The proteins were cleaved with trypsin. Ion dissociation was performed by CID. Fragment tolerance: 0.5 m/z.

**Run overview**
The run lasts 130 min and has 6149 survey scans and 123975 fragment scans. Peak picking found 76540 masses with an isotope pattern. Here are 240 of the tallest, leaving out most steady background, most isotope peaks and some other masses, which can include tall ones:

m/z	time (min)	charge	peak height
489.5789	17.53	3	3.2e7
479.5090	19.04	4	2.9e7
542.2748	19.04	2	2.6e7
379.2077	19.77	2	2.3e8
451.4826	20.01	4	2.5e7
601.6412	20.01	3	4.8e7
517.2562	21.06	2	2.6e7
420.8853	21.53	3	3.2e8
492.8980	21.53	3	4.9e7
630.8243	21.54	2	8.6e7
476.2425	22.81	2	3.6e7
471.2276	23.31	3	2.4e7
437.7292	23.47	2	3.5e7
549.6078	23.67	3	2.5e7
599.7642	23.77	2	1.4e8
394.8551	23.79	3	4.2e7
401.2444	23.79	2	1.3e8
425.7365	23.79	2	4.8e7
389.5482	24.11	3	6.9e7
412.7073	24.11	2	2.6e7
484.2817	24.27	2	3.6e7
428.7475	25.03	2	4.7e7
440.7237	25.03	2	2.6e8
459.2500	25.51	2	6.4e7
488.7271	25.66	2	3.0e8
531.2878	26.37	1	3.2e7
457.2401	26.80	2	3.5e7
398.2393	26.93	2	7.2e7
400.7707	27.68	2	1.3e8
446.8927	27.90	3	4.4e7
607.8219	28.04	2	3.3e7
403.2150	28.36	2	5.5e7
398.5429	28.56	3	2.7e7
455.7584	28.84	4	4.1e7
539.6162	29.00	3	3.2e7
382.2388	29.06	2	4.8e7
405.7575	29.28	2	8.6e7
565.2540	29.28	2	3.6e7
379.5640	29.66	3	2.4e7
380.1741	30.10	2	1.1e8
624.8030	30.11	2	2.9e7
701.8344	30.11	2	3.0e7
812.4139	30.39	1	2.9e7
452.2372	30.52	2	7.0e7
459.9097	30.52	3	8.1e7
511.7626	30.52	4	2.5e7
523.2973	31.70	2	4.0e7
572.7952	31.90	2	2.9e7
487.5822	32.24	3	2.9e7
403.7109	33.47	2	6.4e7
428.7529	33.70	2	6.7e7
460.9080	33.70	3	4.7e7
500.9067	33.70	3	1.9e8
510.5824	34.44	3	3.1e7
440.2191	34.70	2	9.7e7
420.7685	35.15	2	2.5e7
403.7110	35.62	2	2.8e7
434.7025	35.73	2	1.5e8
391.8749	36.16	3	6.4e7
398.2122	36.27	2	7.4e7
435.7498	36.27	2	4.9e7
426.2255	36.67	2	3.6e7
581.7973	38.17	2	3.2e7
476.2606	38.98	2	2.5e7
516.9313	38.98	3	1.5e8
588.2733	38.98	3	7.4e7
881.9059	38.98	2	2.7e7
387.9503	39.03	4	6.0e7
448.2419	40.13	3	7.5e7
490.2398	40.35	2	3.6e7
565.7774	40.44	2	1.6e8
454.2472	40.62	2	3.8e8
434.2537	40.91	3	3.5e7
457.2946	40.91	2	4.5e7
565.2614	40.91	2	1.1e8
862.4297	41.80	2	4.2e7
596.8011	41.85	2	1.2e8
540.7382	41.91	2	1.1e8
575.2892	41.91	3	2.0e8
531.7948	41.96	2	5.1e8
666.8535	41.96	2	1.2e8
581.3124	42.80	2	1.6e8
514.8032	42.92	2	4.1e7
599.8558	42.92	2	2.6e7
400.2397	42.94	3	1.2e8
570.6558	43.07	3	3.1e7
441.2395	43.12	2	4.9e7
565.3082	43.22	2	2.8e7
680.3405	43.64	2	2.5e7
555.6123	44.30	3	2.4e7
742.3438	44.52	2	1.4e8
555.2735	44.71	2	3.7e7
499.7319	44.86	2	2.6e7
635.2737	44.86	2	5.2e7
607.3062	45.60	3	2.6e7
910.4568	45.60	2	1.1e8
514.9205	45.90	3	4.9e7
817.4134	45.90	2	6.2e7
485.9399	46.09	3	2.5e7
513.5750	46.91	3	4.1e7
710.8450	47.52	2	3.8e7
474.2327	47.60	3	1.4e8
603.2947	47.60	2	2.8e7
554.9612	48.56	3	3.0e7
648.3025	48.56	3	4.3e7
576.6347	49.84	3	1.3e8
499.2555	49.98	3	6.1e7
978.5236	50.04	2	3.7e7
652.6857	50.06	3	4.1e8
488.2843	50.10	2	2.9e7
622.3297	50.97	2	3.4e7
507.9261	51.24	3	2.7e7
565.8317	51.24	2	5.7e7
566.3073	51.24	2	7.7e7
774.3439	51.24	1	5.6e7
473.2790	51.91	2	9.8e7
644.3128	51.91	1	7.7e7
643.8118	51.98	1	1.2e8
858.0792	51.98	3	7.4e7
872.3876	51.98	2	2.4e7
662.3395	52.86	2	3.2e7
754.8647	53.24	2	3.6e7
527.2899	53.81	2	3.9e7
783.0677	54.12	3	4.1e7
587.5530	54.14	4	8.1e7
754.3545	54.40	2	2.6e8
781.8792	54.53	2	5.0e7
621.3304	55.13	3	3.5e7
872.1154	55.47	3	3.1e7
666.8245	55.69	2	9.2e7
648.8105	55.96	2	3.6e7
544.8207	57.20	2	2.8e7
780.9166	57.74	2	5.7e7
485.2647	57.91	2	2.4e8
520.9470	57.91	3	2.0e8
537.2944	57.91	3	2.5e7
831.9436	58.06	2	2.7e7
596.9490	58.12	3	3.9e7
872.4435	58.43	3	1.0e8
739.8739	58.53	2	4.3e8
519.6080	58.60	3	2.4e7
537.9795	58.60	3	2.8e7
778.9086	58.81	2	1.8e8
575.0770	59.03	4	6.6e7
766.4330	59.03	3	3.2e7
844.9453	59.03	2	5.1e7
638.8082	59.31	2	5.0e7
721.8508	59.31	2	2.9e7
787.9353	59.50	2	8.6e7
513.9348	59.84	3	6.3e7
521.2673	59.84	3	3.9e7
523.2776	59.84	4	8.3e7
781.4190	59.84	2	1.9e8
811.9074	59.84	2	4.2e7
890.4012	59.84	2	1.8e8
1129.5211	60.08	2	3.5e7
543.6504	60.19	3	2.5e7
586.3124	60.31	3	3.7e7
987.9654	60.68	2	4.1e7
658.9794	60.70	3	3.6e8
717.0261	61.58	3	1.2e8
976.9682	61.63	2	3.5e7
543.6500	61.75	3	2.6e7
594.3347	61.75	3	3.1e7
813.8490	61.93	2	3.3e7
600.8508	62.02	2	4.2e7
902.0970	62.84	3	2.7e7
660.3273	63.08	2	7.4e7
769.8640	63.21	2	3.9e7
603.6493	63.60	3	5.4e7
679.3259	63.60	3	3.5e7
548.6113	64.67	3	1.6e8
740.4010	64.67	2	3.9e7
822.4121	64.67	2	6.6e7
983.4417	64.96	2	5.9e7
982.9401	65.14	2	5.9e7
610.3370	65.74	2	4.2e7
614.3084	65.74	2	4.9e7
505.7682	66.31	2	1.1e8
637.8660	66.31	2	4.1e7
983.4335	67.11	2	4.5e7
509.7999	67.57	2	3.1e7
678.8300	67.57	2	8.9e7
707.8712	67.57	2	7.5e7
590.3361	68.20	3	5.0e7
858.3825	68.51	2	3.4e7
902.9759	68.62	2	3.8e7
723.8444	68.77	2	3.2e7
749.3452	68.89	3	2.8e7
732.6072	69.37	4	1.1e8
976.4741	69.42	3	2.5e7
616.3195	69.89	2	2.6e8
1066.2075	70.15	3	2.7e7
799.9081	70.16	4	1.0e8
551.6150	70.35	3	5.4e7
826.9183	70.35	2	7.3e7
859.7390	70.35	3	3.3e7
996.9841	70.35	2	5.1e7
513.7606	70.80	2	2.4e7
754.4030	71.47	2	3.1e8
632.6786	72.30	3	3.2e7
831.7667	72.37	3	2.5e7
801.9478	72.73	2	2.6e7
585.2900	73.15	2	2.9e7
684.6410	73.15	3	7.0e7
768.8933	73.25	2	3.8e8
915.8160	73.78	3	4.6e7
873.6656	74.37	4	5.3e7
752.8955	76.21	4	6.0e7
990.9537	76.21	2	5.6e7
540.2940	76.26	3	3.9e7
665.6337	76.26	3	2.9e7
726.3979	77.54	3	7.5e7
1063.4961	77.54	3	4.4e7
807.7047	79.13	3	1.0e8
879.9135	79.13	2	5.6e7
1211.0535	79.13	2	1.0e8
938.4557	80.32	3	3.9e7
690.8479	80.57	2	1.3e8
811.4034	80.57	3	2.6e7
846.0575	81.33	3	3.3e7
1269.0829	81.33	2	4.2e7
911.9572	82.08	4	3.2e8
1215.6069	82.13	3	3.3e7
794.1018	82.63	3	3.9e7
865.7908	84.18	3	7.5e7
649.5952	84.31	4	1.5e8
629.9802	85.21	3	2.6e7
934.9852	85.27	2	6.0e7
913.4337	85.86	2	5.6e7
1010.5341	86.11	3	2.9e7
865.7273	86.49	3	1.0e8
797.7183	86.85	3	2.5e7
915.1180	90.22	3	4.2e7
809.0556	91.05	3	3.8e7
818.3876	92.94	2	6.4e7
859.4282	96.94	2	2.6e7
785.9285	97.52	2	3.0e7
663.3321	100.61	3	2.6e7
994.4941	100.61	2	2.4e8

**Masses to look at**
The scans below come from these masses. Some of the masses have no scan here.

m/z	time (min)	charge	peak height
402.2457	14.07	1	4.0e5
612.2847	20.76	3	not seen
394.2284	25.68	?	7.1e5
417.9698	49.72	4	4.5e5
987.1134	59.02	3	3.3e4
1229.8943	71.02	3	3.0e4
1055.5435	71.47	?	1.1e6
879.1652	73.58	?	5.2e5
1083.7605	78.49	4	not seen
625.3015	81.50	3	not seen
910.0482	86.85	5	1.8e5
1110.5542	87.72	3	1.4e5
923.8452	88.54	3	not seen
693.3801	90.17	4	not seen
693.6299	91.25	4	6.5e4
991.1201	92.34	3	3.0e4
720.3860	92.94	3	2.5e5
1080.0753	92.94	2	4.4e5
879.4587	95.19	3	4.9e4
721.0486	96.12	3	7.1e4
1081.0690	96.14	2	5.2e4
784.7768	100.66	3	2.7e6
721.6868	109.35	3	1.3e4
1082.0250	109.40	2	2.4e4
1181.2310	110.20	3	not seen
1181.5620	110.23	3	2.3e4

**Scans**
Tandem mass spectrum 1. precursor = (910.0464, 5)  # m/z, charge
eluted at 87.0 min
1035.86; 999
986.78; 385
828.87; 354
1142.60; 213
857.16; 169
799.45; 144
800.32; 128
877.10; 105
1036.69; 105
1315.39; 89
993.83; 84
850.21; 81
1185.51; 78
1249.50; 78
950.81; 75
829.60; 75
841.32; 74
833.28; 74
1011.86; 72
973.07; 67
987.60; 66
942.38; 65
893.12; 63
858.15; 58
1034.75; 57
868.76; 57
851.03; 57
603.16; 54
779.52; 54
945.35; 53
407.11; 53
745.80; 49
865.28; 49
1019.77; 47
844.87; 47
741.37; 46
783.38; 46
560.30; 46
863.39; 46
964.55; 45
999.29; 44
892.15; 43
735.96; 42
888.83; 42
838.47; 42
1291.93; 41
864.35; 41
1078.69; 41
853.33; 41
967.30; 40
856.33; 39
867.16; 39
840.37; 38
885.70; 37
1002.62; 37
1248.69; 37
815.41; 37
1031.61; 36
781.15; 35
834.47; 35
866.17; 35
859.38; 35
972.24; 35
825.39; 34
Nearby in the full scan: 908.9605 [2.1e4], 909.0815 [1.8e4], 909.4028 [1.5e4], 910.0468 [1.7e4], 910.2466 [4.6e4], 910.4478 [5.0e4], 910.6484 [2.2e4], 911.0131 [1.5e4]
Peptide: YGGEPVGSFVQPC(cam)LRPLMPAIAHALFMDITHDNEC(cam)PIVHR as its M+1 isotope (30%) or none of these (70%)
What each peak is:
407.11: b4
603.16: b6
1142.60: y29 3+
1315.39: y34 3+

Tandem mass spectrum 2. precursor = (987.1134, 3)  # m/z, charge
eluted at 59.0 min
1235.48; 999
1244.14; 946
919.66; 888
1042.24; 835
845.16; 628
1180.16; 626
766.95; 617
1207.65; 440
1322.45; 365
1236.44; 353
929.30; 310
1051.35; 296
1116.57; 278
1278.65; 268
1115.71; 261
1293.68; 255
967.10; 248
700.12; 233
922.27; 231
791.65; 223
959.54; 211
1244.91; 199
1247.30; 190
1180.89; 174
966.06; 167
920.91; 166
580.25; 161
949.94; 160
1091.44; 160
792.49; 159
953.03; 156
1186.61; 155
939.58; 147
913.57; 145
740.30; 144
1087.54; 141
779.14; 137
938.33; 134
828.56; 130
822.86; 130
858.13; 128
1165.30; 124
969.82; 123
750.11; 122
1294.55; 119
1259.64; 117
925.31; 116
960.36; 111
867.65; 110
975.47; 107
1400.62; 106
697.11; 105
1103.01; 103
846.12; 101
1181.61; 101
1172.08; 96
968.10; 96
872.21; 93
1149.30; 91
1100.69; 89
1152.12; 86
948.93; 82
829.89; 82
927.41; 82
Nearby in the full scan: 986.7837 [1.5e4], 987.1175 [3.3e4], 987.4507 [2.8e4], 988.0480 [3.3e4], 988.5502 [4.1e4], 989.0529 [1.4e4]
Peptide: AMLGVQEEDGSWSAVTLSNDHNAQNER as its M+1 isotope (40%) or AMLGVQEEDGSWSAVTLSN(deam)DHNAQNER (20%) or AMLGVQEEDGSWSAVTLSNDHN(deam)AQNER (15%) or none of these (25%)
What each peak is (best match):
828.56: y15 2+
919.66: y25 3+
1051.35: y19 2+
1115.71: y20 2+
1180.16: y21 2+
1244.14: y22 2+
1293.68: y23 2+
1322.45: y24 2+

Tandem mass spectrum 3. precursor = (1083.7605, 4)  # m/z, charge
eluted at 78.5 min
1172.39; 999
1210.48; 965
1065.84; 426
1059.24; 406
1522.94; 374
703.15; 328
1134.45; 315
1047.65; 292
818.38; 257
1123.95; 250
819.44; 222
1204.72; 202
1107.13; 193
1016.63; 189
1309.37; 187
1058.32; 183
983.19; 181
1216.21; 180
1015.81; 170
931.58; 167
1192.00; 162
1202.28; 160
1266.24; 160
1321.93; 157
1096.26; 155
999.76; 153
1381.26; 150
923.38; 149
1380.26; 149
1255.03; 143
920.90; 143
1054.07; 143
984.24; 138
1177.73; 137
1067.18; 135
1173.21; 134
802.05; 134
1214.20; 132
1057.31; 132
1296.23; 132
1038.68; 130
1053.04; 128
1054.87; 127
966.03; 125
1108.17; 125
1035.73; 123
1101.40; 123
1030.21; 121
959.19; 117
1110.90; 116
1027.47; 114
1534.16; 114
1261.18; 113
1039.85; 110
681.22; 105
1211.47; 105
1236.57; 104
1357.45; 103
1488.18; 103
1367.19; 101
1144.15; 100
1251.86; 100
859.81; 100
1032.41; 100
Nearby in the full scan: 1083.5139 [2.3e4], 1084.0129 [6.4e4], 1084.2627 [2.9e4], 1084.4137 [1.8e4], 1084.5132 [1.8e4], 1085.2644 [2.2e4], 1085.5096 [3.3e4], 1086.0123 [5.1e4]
Peptide: MDDKNVVPIC(cam)QPSAGVHIVMPGYYSPENMGLLDPATSDGR as its M+1 isotope (60%) or MDDKNVVPIC(cam)QPSAGVHIVMPGYYSPEN(deam)MGLLDPATSDGR (5%) or none of these (35%)
The extra dalton could be deamidation or an isotope peak.
What each peak is (best match):
703.15: y7 or b6
818.38: y8
1101.40: y11
1134.45: b31 3+
1172.39: b10
1173.21: b10 iso1
1210.48: y34 3+ or b33 3+
1255.03: b23 2+

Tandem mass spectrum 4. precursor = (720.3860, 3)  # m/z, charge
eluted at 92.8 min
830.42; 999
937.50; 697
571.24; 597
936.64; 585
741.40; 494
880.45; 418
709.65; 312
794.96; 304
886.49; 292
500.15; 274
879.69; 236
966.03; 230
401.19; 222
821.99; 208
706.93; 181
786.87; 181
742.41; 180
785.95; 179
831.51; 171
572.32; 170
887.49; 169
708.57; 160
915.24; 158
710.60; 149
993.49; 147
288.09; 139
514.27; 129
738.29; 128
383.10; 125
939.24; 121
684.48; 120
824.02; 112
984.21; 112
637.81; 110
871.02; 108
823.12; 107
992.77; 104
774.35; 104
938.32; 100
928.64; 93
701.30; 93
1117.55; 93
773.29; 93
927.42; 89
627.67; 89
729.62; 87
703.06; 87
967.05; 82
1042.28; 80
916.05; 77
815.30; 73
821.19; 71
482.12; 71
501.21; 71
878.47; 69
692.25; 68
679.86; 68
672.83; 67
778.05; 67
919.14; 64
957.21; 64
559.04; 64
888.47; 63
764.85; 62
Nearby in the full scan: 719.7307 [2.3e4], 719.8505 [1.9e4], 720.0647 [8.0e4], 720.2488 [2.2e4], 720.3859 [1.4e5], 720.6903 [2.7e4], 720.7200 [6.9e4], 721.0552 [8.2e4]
Peptide: DLTAVSNNAGVDNFGLGLLLR (99%)
What each peak is:
288.09: y2
383.10: b4-H2O or y3-H2O
401.19: y3 or b4
482.12: b5-H2O
500.15: b5
501.21: b5 iso1
514.27: y4
571.24: y5
572.32: y5 iso1
637.81: y12 2+
672.83: y13 2+
684.48: y6
701.30: b7
709.65: b14 2+
738.29: b15 2+
741.40: y7
742.41: y7 iso1
778.05: y15-H2O 2+
785.95: b16-H2O 2+
786.87: y15 2+
794.96: b16 2+
815.30: b8
830.42: y16 2+
871.02: b18-H2O 2+ or y17-H2O 2+
886.49: b9
887.49: b9 iso1
927.42: b19-H2O 2+
936.64: b19 2+
966.03: y19 2+
1042.28: b11
1117.55: y10

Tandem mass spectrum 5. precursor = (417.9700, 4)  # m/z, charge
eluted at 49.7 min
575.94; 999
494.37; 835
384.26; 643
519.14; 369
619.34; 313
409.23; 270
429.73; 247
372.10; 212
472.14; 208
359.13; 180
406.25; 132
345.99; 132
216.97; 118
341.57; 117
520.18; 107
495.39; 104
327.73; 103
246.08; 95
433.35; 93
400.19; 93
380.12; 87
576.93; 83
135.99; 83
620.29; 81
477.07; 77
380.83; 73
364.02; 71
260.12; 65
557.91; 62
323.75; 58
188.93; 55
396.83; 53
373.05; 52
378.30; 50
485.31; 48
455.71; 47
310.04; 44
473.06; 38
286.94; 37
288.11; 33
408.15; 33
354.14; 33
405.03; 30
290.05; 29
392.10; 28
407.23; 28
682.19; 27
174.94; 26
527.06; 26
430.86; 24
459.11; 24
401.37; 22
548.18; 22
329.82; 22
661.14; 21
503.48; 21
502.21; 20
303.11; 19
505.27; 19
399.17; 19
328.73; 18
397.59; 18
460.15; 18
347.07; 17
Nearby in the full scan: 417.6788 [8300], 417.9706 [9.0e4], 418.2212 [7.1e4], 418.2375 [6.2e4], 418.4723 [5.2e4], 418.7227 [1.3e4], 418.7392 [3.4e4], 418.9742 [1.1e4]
Peptide: KDAGFYEVILKDDR (99%)
What each peak is:
135.99: Imm-Y
290.05: y2
341.57: b6 2+
354.14: b4-H2O
372.10: b4
373.05: b4 iso1
384.26: y9 3+
405.03: y3
406.25: b7 2+
429.73: y7 2+
433.35: y10 3+
455.71: b8 2+
494.37: y8 2+
519.14: b5
520.18: b5 iso1
575.94: y9 2+

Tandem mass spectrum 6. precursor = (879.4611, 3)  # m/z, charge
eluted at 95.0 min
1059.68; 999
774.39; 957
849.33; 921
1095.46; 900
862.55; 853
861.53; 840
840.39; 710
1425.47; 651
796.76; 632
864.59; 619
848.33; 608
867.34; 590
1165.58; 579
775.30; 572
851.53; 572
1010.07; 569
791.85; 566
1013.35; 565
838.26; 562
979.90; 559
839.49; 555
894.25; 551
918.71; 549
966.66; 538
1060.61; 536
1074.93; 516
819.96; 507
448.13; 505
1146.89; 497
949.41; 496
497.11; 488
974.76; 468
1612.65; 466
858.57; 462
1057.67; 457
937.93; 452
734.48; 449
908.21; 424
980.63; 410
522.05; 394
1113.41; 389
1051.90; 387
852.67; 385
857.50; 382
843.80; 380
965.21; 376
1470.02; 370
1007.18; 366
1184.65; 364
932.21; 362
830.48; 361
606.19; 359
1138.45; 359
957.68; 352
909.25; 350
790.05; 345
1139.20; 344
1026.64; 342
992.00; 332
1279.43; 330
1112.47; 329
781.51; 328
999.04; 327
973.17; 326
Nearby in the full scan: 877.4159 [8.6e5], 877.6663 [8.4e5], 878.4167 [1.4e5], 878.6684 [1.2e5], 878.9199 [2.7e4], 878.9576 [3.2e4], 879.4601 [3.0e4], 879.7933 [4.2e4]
Peptide: TLFPGQGNNSYVFPGVALGVVACGLR (55%) or none of these (45%)
What each peak is:
448.13: y4
774.39: y8
775.30: y8 iso1
840.39: b16 2+
932.21: b18 2+
1010.07: b20 2+
1057.67: y11
1059.68: b21 2+
1095.46: b22 2+
1138.45: y23 2+
1146.89: b23 2+

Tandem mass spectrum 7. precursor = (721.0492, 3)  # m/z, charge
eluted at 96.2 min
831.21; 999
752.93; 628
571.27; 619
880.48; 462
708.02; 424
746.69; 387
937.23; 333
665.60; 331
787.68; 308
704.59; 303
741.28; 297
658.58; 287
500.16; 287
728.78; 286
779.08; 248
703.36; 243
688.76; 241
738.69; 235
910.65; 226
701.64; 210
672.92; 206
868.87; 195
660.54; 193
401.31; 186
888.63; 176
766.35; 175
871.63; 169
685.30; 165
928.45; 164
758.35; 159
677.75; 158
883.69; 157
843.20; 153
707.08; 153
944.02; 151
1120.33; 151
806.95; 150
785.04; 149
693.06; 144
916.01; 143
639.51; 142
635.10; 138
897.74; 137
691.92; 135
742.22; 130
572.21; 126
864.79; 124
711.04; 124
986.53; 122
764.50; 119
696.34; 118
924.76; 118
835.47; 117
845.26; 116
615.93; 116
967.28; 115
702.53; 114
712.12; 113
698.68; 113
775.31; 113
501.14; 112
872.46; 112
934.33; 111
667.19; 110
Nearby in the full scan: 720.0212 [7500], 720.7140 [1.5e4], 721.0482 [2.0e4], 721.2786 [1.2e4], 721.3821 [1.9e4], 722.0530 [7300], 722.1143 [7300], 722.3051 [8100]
Peptide: DLTAVSN(deam)NAGVDNFGLGLLLR as its M+1 isotope (65%) or DLTAVSNN(deam)AGVDNFGLGLLLR as its M+1 isotope (25%)
What each peak is (best match):
401.31: y3 or b4
500.16: b5
501.14: b5 iso1
571.27: y5
572.21: y5 iso1
672.92: y13 2+
685.30: b7-NH3
741.28: y7
742.22: y7 iso1
787.68: y15 2+
831.21: y16 2+
880.48: y17 2+ or b18 2+
888.63: y8
916.01: y18 2+
937.23: b19 2+

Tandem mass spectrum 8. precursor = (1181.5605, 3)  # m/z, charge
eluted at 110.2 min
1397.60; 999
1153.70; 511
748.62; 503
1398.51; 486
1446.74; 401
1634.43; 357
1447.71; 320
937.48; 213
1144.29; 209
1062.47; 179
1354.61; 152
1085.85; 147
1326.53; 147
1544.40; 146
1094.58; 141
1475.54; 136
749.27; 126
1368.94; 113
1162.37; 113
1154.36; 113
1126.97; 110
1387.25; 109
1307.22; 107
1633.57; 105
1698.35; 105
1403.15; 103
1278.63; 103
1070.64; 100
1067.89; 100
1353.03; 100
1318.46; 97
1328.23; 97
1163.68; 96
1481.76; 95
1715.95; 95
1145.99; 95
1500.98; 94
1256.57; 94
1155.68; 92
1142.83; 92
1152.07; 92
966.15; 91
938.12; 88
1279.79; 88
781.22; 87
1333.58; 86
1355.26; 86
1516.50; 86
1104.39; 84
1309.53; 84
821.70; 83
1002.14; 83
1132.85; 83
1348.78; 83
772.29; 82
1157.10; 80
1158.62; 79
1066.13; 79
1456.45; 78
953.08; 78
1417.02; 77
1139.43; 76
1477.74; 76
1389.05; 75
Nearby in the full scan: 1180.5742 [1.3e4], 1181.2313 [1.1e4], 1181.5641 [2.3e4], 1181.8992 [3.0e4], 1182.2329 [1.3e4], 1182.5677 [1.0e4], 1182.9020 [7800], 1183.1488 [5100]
Peptide: NGYTTIVPDFFVGQEPWDPAGDWSTFPAWLK as its M+1 isotope (85%) or none of these (15%)
What each peak is:
749.27: b7
937.48: y16 2+
1002.14: y17 2+
1066.13: y18 2+
1094.58: y19 2+
1144.29: y20 2+
1348.78: y23 2+
1354.61: b12
1397.60: y24 2+
1446.74: y25 2+
1475.54: y13
1698.35: b30 2+

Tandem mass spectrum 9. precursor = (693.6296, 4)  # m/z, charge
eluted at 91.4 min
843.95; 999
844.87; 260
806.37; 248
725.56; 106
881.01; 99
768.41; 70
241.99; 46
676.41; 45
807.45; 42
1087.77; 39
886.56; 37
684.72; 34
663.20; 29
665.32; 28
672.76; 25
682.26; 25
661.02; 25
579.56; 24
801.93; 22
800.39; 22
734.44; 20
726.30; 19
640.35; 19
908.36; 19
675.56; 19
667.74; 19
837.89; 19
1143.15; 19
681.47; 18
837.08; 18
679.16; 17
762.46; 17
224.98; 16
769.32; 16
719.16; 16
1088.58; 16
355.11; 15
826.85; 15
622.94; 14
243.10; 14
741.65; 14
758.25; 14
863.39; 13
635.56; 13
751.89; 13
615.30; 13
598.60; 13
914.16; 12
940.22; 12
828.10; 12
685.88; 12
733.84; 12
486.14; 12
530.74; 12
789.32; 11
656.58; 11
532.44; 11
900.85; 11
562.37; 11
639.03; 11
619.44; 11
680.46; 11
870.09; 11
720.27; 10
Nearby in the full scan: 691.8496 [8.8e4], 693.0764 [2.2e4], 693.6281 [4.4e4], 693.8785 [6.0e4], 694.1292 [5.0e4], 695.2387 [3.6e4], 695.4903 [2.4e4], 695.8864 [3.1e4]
Peptide: LQLLEPFDKWDGKDLEDLQ(deam)ILIK as its M+1 isotope (85%) or none of these (15%)
What each peak is:
665.32: y11 2+
676.41: b6-H2O
725.56: y18 3+
768.41: y19 3+
806.37: y20 3+
886.56: y22 3+
1087.77: y18 2+

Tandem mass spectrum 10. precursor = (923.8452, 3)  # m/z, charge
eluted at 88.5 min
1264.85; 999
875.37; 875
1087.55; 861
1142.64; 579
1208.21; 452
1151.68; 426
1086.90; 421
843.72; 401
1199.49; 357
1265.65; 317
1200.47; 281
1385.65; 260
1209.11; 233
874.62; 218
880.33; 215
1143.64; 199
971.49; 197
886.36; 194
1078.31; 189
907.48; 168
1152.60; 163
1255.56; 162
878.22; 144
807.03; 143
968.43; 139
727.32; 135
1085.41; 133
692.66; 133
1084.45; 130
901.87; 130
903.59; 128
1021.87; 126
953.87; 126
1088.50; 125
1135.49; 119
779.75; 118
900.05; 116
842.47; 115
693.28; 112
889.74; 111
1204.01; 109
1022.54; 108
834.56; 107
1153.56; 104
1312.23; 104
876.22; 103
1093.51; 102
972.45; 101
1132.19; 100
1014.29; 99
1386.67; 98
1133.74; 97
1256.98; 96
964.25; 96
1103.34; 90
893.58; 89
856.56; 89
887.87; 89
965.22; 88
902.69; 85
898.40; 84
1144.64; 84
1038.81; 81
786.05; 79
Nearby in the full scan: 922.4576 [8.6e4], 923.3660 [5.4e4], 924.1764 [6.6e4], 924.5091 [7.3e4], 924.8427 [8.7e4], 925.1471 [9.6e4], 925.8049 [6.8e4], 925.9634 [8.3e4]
Peptide: LQLLEPFDKWDGKDLEDLQILIK (99%)
What each peak is:
693.28: b11 2+ or y12 2+
727.32: y6
786.05: b13 2+
842.47: y7
875.37: b22 3+
900.05: b15 2+
907.48: y15 2+
971.49: y8
972.45: y8 iso1
1021.87: b17 2+
1038.81: y17 2+
1084.45: b9 or y9
1087.55: y18 2+
1142.64: b19 2+
1151.68: y19 2+
1199.49: y10
1200.47: y10 iso1
1208.21: y20 2+
1264.85: y21 2+
1312.23: b22 2+
1385.65: b11
1386.67: b11 iso1

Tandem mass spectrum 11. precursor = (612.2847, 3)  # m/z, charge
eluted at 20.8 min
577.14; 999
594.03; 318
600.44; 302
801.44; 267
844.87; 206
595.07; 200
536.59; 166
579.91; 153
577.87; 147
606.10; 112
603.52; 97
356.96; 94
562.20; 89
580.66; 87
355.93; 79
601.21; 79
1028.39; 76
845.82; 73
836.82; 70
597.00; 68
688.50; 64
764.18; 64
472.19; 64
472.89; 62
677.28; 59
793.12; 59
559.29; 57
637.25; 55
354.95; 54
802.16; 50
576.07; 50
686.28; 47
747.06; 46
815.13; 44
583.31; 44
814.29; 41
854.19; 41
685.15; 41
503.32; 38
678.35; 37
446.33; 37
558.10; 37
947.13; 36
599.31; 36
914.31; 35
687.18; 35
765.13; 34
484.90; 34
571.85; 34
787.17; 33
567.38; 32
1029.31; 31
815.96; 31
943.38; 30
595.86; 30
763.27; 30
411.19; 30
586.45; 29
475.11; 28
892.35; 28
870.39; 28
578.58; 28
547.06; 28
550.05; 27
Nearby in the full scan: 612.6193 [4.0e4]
Peptide: RQAEEAEEQSN(deam)TNLSK (80%) or RQAEEAEEQSNTN(deam)LSK (15%)
The fragments leave the site open.
What each peak is (best match):
355.93: b3
536.59: b9 2+
562.20: y5
579.91: b10 2+
606.10: precursor-H2O 3+
677.28: y6
685.15: b6
764.18: y7
765.13: y7 iso1
801.44: b14 2+
814.29: b7
844.87: b15 2+
892.35: y8
943.38: b8

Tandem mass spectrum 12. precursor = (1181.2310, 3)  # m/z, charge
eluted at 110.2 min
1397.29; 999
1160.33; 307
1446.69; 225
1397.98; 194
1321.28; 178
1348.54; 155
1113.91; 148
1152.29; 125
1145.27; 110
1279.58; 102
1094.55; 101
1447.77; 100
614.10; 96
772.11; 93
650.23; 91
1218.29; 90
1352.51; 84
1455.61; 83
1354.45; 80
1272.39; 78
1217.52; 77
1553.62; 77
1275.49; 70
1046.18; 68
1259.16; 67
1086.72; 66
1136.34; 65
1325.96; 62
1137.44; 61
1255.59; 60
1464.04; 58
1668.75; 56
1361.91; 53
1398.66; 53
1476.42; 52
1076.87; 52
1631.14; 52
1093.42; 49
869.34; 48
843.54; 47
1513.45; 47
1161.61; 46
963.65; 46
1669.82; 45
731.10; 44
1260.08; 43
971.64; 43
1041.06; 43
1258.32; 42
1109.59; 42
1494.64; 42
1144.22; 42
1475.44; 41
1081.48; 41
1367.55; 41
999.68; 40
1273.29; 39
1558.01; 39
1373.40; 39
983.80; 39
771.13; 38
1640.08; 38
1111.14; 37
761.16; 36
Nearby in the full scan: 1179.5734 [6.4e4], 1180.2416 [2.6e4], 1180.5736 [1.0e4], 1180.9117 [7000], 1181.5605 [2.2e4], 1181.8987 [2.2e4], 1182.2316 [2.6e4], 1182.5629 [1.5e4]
Peptide: NGYTTIVPDFFVGQEPWDPAGDWSTFPAWLK (90%)
What each peak is:
614.10: y5
650.23: b6
761.16: y6
1094.55: y19 2+
1217.52: y21 2+
1255.59: b11
1348.54: y23 2+
1354.45: b12
1397.29: y24 2+
1446.69: y25 2+
1455.61: b26-H2O 2+
1475.44: y13
1553.62: y27 2+
1668.75: b15
1669.82: b15 iso1

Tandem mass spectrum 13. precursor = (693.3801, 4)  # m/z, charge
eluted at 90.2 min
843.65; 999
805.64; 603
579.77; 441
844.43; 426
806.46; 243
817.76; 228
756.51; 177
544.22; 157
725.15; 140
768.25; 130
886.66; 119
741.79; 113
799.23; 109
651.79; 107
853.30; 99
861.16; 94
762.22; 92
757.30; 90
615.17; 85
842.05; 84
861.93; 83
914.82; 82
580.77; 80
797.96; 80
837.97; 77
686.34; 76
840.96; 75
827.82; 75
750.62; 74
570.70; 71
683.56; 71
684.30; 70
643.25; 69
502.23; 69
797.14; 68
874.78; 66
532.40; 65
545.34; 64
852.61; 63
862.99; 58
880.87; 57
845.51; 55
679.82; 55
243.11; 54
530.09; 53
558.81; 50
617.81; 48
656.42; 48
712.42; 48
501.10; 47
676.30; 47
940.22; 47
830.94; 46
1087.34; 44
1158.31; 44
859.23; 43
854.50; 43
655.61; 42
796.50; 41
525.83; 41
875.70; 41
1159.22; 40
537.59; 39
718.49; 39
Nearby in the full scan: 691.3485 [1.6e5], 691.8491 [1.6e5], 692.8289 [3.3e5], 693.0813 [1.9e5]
Peptide: LPMDLLVLEDEKHHGAQSAALQKVK (35%) or none of these (65%)
What each peak is:
502.23: y4
615.17: y5
686.34: y6
886.66: y24 3+

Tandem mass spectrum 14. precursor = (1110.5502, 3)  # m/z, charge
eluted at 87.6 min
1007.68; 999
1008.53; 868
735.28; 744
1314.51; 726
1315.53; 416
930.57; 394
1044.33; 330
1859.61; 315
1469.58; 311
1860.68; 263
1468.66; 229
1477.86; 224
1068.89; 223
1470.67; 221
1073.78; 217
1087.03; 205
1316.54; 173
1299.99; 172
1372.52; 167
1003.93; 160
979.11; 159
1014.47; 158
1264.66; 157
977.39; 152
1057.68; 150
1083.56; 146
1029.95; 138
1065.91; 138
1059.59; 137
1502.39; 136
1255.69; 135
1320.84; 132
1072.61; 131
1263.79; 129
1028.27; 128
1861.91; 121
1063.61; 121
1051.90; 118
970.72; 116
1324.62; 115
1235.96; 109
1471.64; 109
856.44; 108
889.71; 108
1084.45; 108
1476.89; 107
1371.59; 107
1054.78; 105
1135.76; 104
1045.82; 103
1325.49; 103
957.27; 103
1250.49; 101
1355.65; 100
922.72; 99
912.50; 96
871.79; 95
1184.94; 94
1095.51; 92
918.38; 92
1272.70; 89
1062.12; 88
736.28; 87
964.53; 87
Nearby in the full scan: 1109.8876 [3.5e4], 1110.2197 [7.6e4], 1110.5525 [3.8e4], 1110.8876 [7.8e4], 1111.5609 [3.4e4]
Peptide: VVQC(cam)SDLGLDKVPWDFPPDTTLLDLQNN(deam)K as its M+1 isotope (80%) or none of these (20%)
What each peak is:
735.28: y13 2+
930.57: b16 2+
979.11: b17 2+
1007.68: y17 2+
1044.33: y27 3+
1057.68: y18 2+
1235.96: y21 2+
1314.51: b12
1315.53: b12 iso1
1320.84: y23 2+
1372.52: y12
1469.58: y13
1470.67: y13 iso1
1859.61: b16
1860.68: b16 iso1

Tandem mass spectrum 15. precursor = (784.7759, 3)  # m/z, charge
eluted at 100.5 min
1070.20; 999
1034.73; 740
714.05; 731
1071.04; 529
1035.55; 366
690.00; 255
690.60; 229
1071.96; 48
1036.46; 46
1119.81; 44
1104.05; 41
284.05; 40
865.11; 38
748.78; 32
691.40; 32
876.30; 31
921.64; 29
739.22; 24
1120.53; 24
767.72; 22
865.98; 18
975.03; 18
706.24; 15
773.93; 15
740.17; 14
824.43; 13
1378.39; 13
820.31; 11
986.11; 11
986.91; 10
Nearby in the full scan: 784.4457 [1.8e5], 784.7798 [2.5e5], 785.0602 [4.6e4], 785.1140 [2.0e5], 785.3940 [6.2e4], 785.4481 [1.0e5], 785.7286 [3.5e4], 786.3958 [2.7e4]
Peptide: IVAPELYIAVGISGAIQHLAGMK as its M+1 isotope (90%)
What each peak is:
284.05: b3
690.00: y20 3+
714.05: y21 3+
865.11: y17 2+
921.64: y18 2+
1034.73: y20 2+
1070.20: y21 2+
1119.81: y22 2+

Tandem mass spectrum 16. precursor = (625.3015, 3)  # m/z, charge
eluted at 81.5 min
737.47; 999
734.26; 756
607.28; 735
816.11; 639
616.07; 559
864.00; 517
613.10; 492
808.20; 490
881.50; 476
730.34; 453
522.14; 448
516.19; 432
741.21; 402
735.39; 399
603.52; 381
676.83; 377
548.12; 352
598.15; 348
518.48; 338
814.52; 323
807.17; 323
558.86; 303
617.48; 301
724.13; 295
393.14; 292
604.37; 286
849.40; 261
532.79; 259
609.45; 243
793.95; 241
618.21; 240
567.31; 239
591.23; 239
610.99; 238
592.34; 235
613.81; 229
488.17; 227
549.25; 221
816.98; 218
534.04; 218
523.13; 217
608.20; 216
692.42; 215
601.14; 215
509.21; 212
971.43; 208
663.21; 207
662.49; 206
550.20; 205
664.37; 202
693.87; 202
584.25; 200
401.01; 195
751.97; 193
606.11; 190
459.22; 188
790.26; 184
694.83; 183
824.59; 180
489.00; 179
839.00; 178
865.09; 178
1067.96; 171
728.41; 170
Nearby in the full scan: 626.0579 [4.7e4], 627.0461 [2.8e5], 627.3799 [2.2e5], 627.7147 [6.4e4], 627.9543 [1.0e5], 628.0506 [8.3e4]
Peptide: ACLISMGYDLGEVEFAR (70%) or none of these (30%)
What each peak is:
393.14: y3
401.01: b4
488.17: b5
518.48: y9 2+
522.14: y4
601.14: b6-H2O
676.83: b13 2+
693.87: y12 2+
737.47: y13 2+
741.21: b14 2+
790.26: y7-NH3
793.95: y14 2+
807.17: y7

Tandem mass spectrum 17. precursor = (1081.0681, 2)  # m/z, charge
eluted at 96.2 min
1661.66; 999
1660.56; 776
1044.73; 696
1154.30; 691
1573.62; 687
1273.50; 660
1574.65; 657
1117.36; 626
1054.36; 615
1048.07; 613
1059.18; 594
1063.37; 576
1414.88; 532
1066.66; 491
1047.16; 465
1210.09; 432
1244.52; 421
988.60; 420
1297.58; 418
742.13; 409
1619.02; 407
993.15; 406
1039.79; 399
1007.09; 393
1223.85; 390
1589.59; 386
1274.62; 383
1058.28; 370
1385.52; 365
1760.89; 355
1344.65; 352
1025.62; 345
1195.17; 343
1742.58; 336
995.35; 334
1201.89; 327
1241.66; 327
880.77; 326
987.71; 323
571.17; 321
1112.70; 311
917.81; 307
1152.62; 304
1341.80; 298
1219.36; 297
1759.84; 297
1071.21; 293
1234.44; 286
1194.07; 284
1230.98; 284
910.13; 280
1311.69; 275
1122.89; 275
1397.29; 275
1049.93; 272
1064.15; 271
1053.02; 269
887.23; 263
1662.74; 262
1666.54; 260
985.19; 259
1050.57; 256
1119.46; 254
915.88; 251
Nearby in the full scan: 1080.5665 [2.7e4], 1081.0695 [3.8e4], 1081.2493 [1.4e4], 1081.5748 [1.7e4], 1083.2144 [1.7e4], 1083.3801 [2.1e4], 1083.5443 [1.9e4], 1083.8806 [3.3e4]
Peptide: DLTAVSNN(deam)AGVDNFGLGLLLR as its M+1 isotope (20%) or DLTAVSN(deam)NAGVDNFGLGLLLR as its M+1 isotope (15%) or none of these (65%)
What each peak is (best match):
571.17: y5
887.23: b9
915.88: y18 2+
1071.21: precursor-H2O 2+
1117.36: y10
1273.50: y12
1274.62: y12 iso1
1344.65: y13
1573.62: y15
1574.65: y15 iso1
1589.59: b16
1660.56: y16
1759.84: y17 or b18

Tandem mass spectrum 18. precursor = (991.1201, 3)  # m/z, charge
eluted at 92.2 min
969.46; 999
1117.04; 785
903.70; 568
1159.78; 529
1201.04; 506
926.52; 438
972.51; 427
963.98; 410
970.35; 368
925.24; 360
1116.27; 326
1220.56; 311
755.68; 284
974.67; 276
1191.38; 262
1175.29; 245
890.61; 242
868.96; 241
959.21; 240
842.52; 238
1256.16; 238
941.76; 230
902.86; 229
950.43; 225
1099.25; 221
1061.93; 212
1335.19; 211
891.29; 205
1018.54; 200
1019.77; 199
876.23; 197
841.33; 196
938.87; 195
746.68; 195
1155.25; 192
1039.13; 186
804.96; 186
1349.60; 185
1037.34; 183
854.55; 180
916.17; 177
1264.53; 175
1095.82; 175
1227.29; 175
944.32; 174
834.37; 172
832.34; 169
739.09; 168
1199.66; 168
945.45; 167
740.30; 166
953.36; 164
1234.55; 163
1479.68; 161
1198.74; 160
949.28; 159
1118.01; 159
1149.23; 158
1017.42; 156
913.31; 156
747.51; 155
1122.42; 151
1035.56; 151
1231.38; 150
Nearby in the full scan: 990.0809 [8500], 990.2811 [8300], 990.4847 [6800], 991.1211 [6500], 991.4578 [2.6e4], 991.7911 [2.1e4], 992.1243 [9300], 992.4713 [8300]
Peptide: SFVQN(deam)YPVVSIEDPFDQDDWGAWQK (25%) or SFVQ(deam)NYPVVSIEDPFDQDDWGAWQK (20%) or SFVQNYPVVSIEDPFDQ(deam)DDWGAWQK (10%) or none of these (45%)
The fragments leave the site open.
What each peak is (best match):
868.96: y14 2+
890.61: y7
925.24: y15 2+
1017.42: b9-H2O
1018.54: y17 2+ or b9-NH3
1035.56: b9
1099.25: b19 2+
1116.27: y19 2+
1122.42: b10
1220.56: b21 2+
1479.68: b13

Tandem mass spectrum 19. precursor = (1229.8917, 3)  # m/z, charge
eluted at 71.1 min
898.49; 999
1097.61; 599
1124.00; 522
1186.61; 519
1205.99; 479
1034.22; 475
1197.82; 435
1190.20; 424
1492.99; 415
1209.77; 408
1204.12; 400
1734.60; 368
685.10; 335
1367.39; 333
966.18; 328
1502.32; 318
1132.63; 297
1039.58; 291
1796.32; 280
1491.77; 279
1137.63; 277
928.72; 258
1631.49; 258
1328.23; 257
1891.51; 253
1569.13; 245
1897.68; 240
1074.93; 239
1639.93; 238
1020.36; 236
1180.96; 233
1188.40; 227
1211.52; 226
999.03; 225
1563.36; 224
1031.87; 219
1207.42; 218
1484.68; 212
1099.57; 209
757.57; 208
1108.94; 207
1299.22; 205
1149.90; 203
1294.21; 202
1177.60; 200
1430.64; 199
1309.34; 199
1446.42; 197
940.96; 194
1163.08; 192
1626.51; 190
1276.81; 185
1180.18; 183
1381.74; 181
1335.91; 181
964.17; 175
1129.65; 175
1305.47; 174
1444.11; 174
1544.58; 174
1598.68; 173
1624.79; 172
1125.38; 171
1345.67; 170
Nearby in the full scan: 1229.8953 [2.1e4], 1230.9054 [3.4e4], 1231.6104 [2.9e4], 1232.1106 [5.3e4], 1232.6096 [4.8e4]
Peptide: unassigned

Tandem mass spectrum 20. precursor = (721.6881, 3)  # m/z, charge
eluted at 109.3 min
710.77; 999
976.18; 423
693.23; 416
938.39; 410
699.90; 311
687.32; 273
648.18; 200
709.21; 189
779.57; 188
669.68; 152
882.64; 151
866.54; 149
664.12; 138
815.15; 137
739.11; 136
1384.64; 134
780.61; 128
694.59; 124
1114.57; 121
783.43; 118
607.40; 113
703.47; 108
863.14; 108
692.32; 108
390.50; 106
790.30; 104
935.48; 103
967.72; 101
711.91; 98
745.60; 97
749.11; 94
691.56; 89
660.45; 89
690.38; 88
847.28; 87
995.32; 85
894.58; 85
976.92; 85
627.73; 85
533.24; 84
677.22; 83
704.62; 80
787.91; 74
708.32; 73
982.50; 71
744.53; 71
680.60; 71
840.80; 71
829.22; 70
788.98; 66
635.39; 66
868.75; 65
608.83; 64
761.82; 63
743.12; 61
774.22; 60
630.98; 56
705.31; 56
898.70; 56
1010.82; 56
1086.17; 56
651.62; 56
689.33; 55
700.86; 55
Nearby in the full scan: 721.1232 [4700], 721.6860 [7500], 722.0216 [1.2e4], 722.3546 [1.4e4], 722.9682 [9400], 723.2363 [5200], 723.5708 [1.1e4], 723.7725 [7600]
Peptide: LVYMGLLGYCTGLMDNMLR (99%)
What each peak is:
533.24: y4
648.18: y5
677.22: b6
687.32: y12 2+
693.23: b13 2+
790.30: b7
847.28: b8
894.58: y16 2+
938.39: b17 2+
976.18: y17 2+
995.32: b18 2+
1384.64: b13

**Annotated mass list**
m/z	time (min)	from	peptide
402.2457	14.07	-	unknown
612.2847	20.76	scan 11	RQAEEAEEQSN(deam)TNLSK (site uncertain)
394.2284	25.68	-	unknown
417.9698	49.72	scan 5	KDAGFYEVILKDDR
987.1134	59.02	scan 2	AMLGVQEEDGSWSAVTLSNDHNAQNER as its M+1 isotope (only a guess)
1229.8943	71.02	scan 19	unknown
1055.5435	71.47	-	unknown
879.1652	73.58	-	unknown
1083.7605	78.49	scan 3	MDDKNVVPIC(cam)QPSAGVHIVMPGYYSPENMGLLDPATSDGR as its M+1 isotope (uncertain)
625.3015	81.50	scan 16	ACLISMGYDLGEVEFAR (uncertain)
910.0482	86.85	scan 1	YGGEPVGSFVQPC(cam)LRPLMPAIAHALFMDITHDNEC(cam)PIVHR as its M+1 isotope (only a guess)
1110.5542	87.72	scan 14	VVQC(cam)SDLGLDKVPWDFPPDTTLLDLQNN(deam)K as its M+1 isotope (uncertain)
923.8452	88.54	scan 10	LQLLEPFDKWDGKDLEDLQILIK
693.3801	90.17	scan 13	LPMDLLVLEDEKHHGAQSAALQKVK (only a guess)
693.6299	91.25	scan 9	LQLLEPFDKWDGKDLEDLQ(deam)ILIK as its M+1 isotope
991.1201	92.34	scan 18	SFVQN(deam)YPVVSIEDPFDQDDWGAWQK (only a guess)
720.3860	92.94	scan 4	DLTAVSNNAGVDNFGLGLLLR
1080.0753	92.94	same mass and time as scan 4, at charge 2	DLTAVSNNAGVDNFGLGLLLR
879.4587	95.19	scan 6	TLFPGQGNNSYVFPGVALGVVACGLR (uncertain)
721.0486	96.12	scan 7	DLTAVSN(deam)NAGVDNFGLGLLLR as its M+1 isotope (uncertain)
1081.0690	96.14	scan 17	DLTAVSNN(deam)AGVDNFGLGLLLR as its M+1 isotope (only a guess)
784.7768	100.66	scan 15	IVAPELYIAVGISGAIQHLAGMK as its M+1 isotope
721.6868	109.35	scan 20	LVYMGLLGYCTGLMDNMLR
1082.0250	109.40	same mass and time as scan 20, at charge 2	LVYMGLLGYCTGLMDNMLR
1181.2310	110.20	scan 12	NGYTTIVPDFFVGQEPWDPAGDWSTFPAWLK
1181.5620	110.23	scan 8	NGYTTIVPDFFVGQEPWDPAGDWSTFPAWLK as its M+1 isotope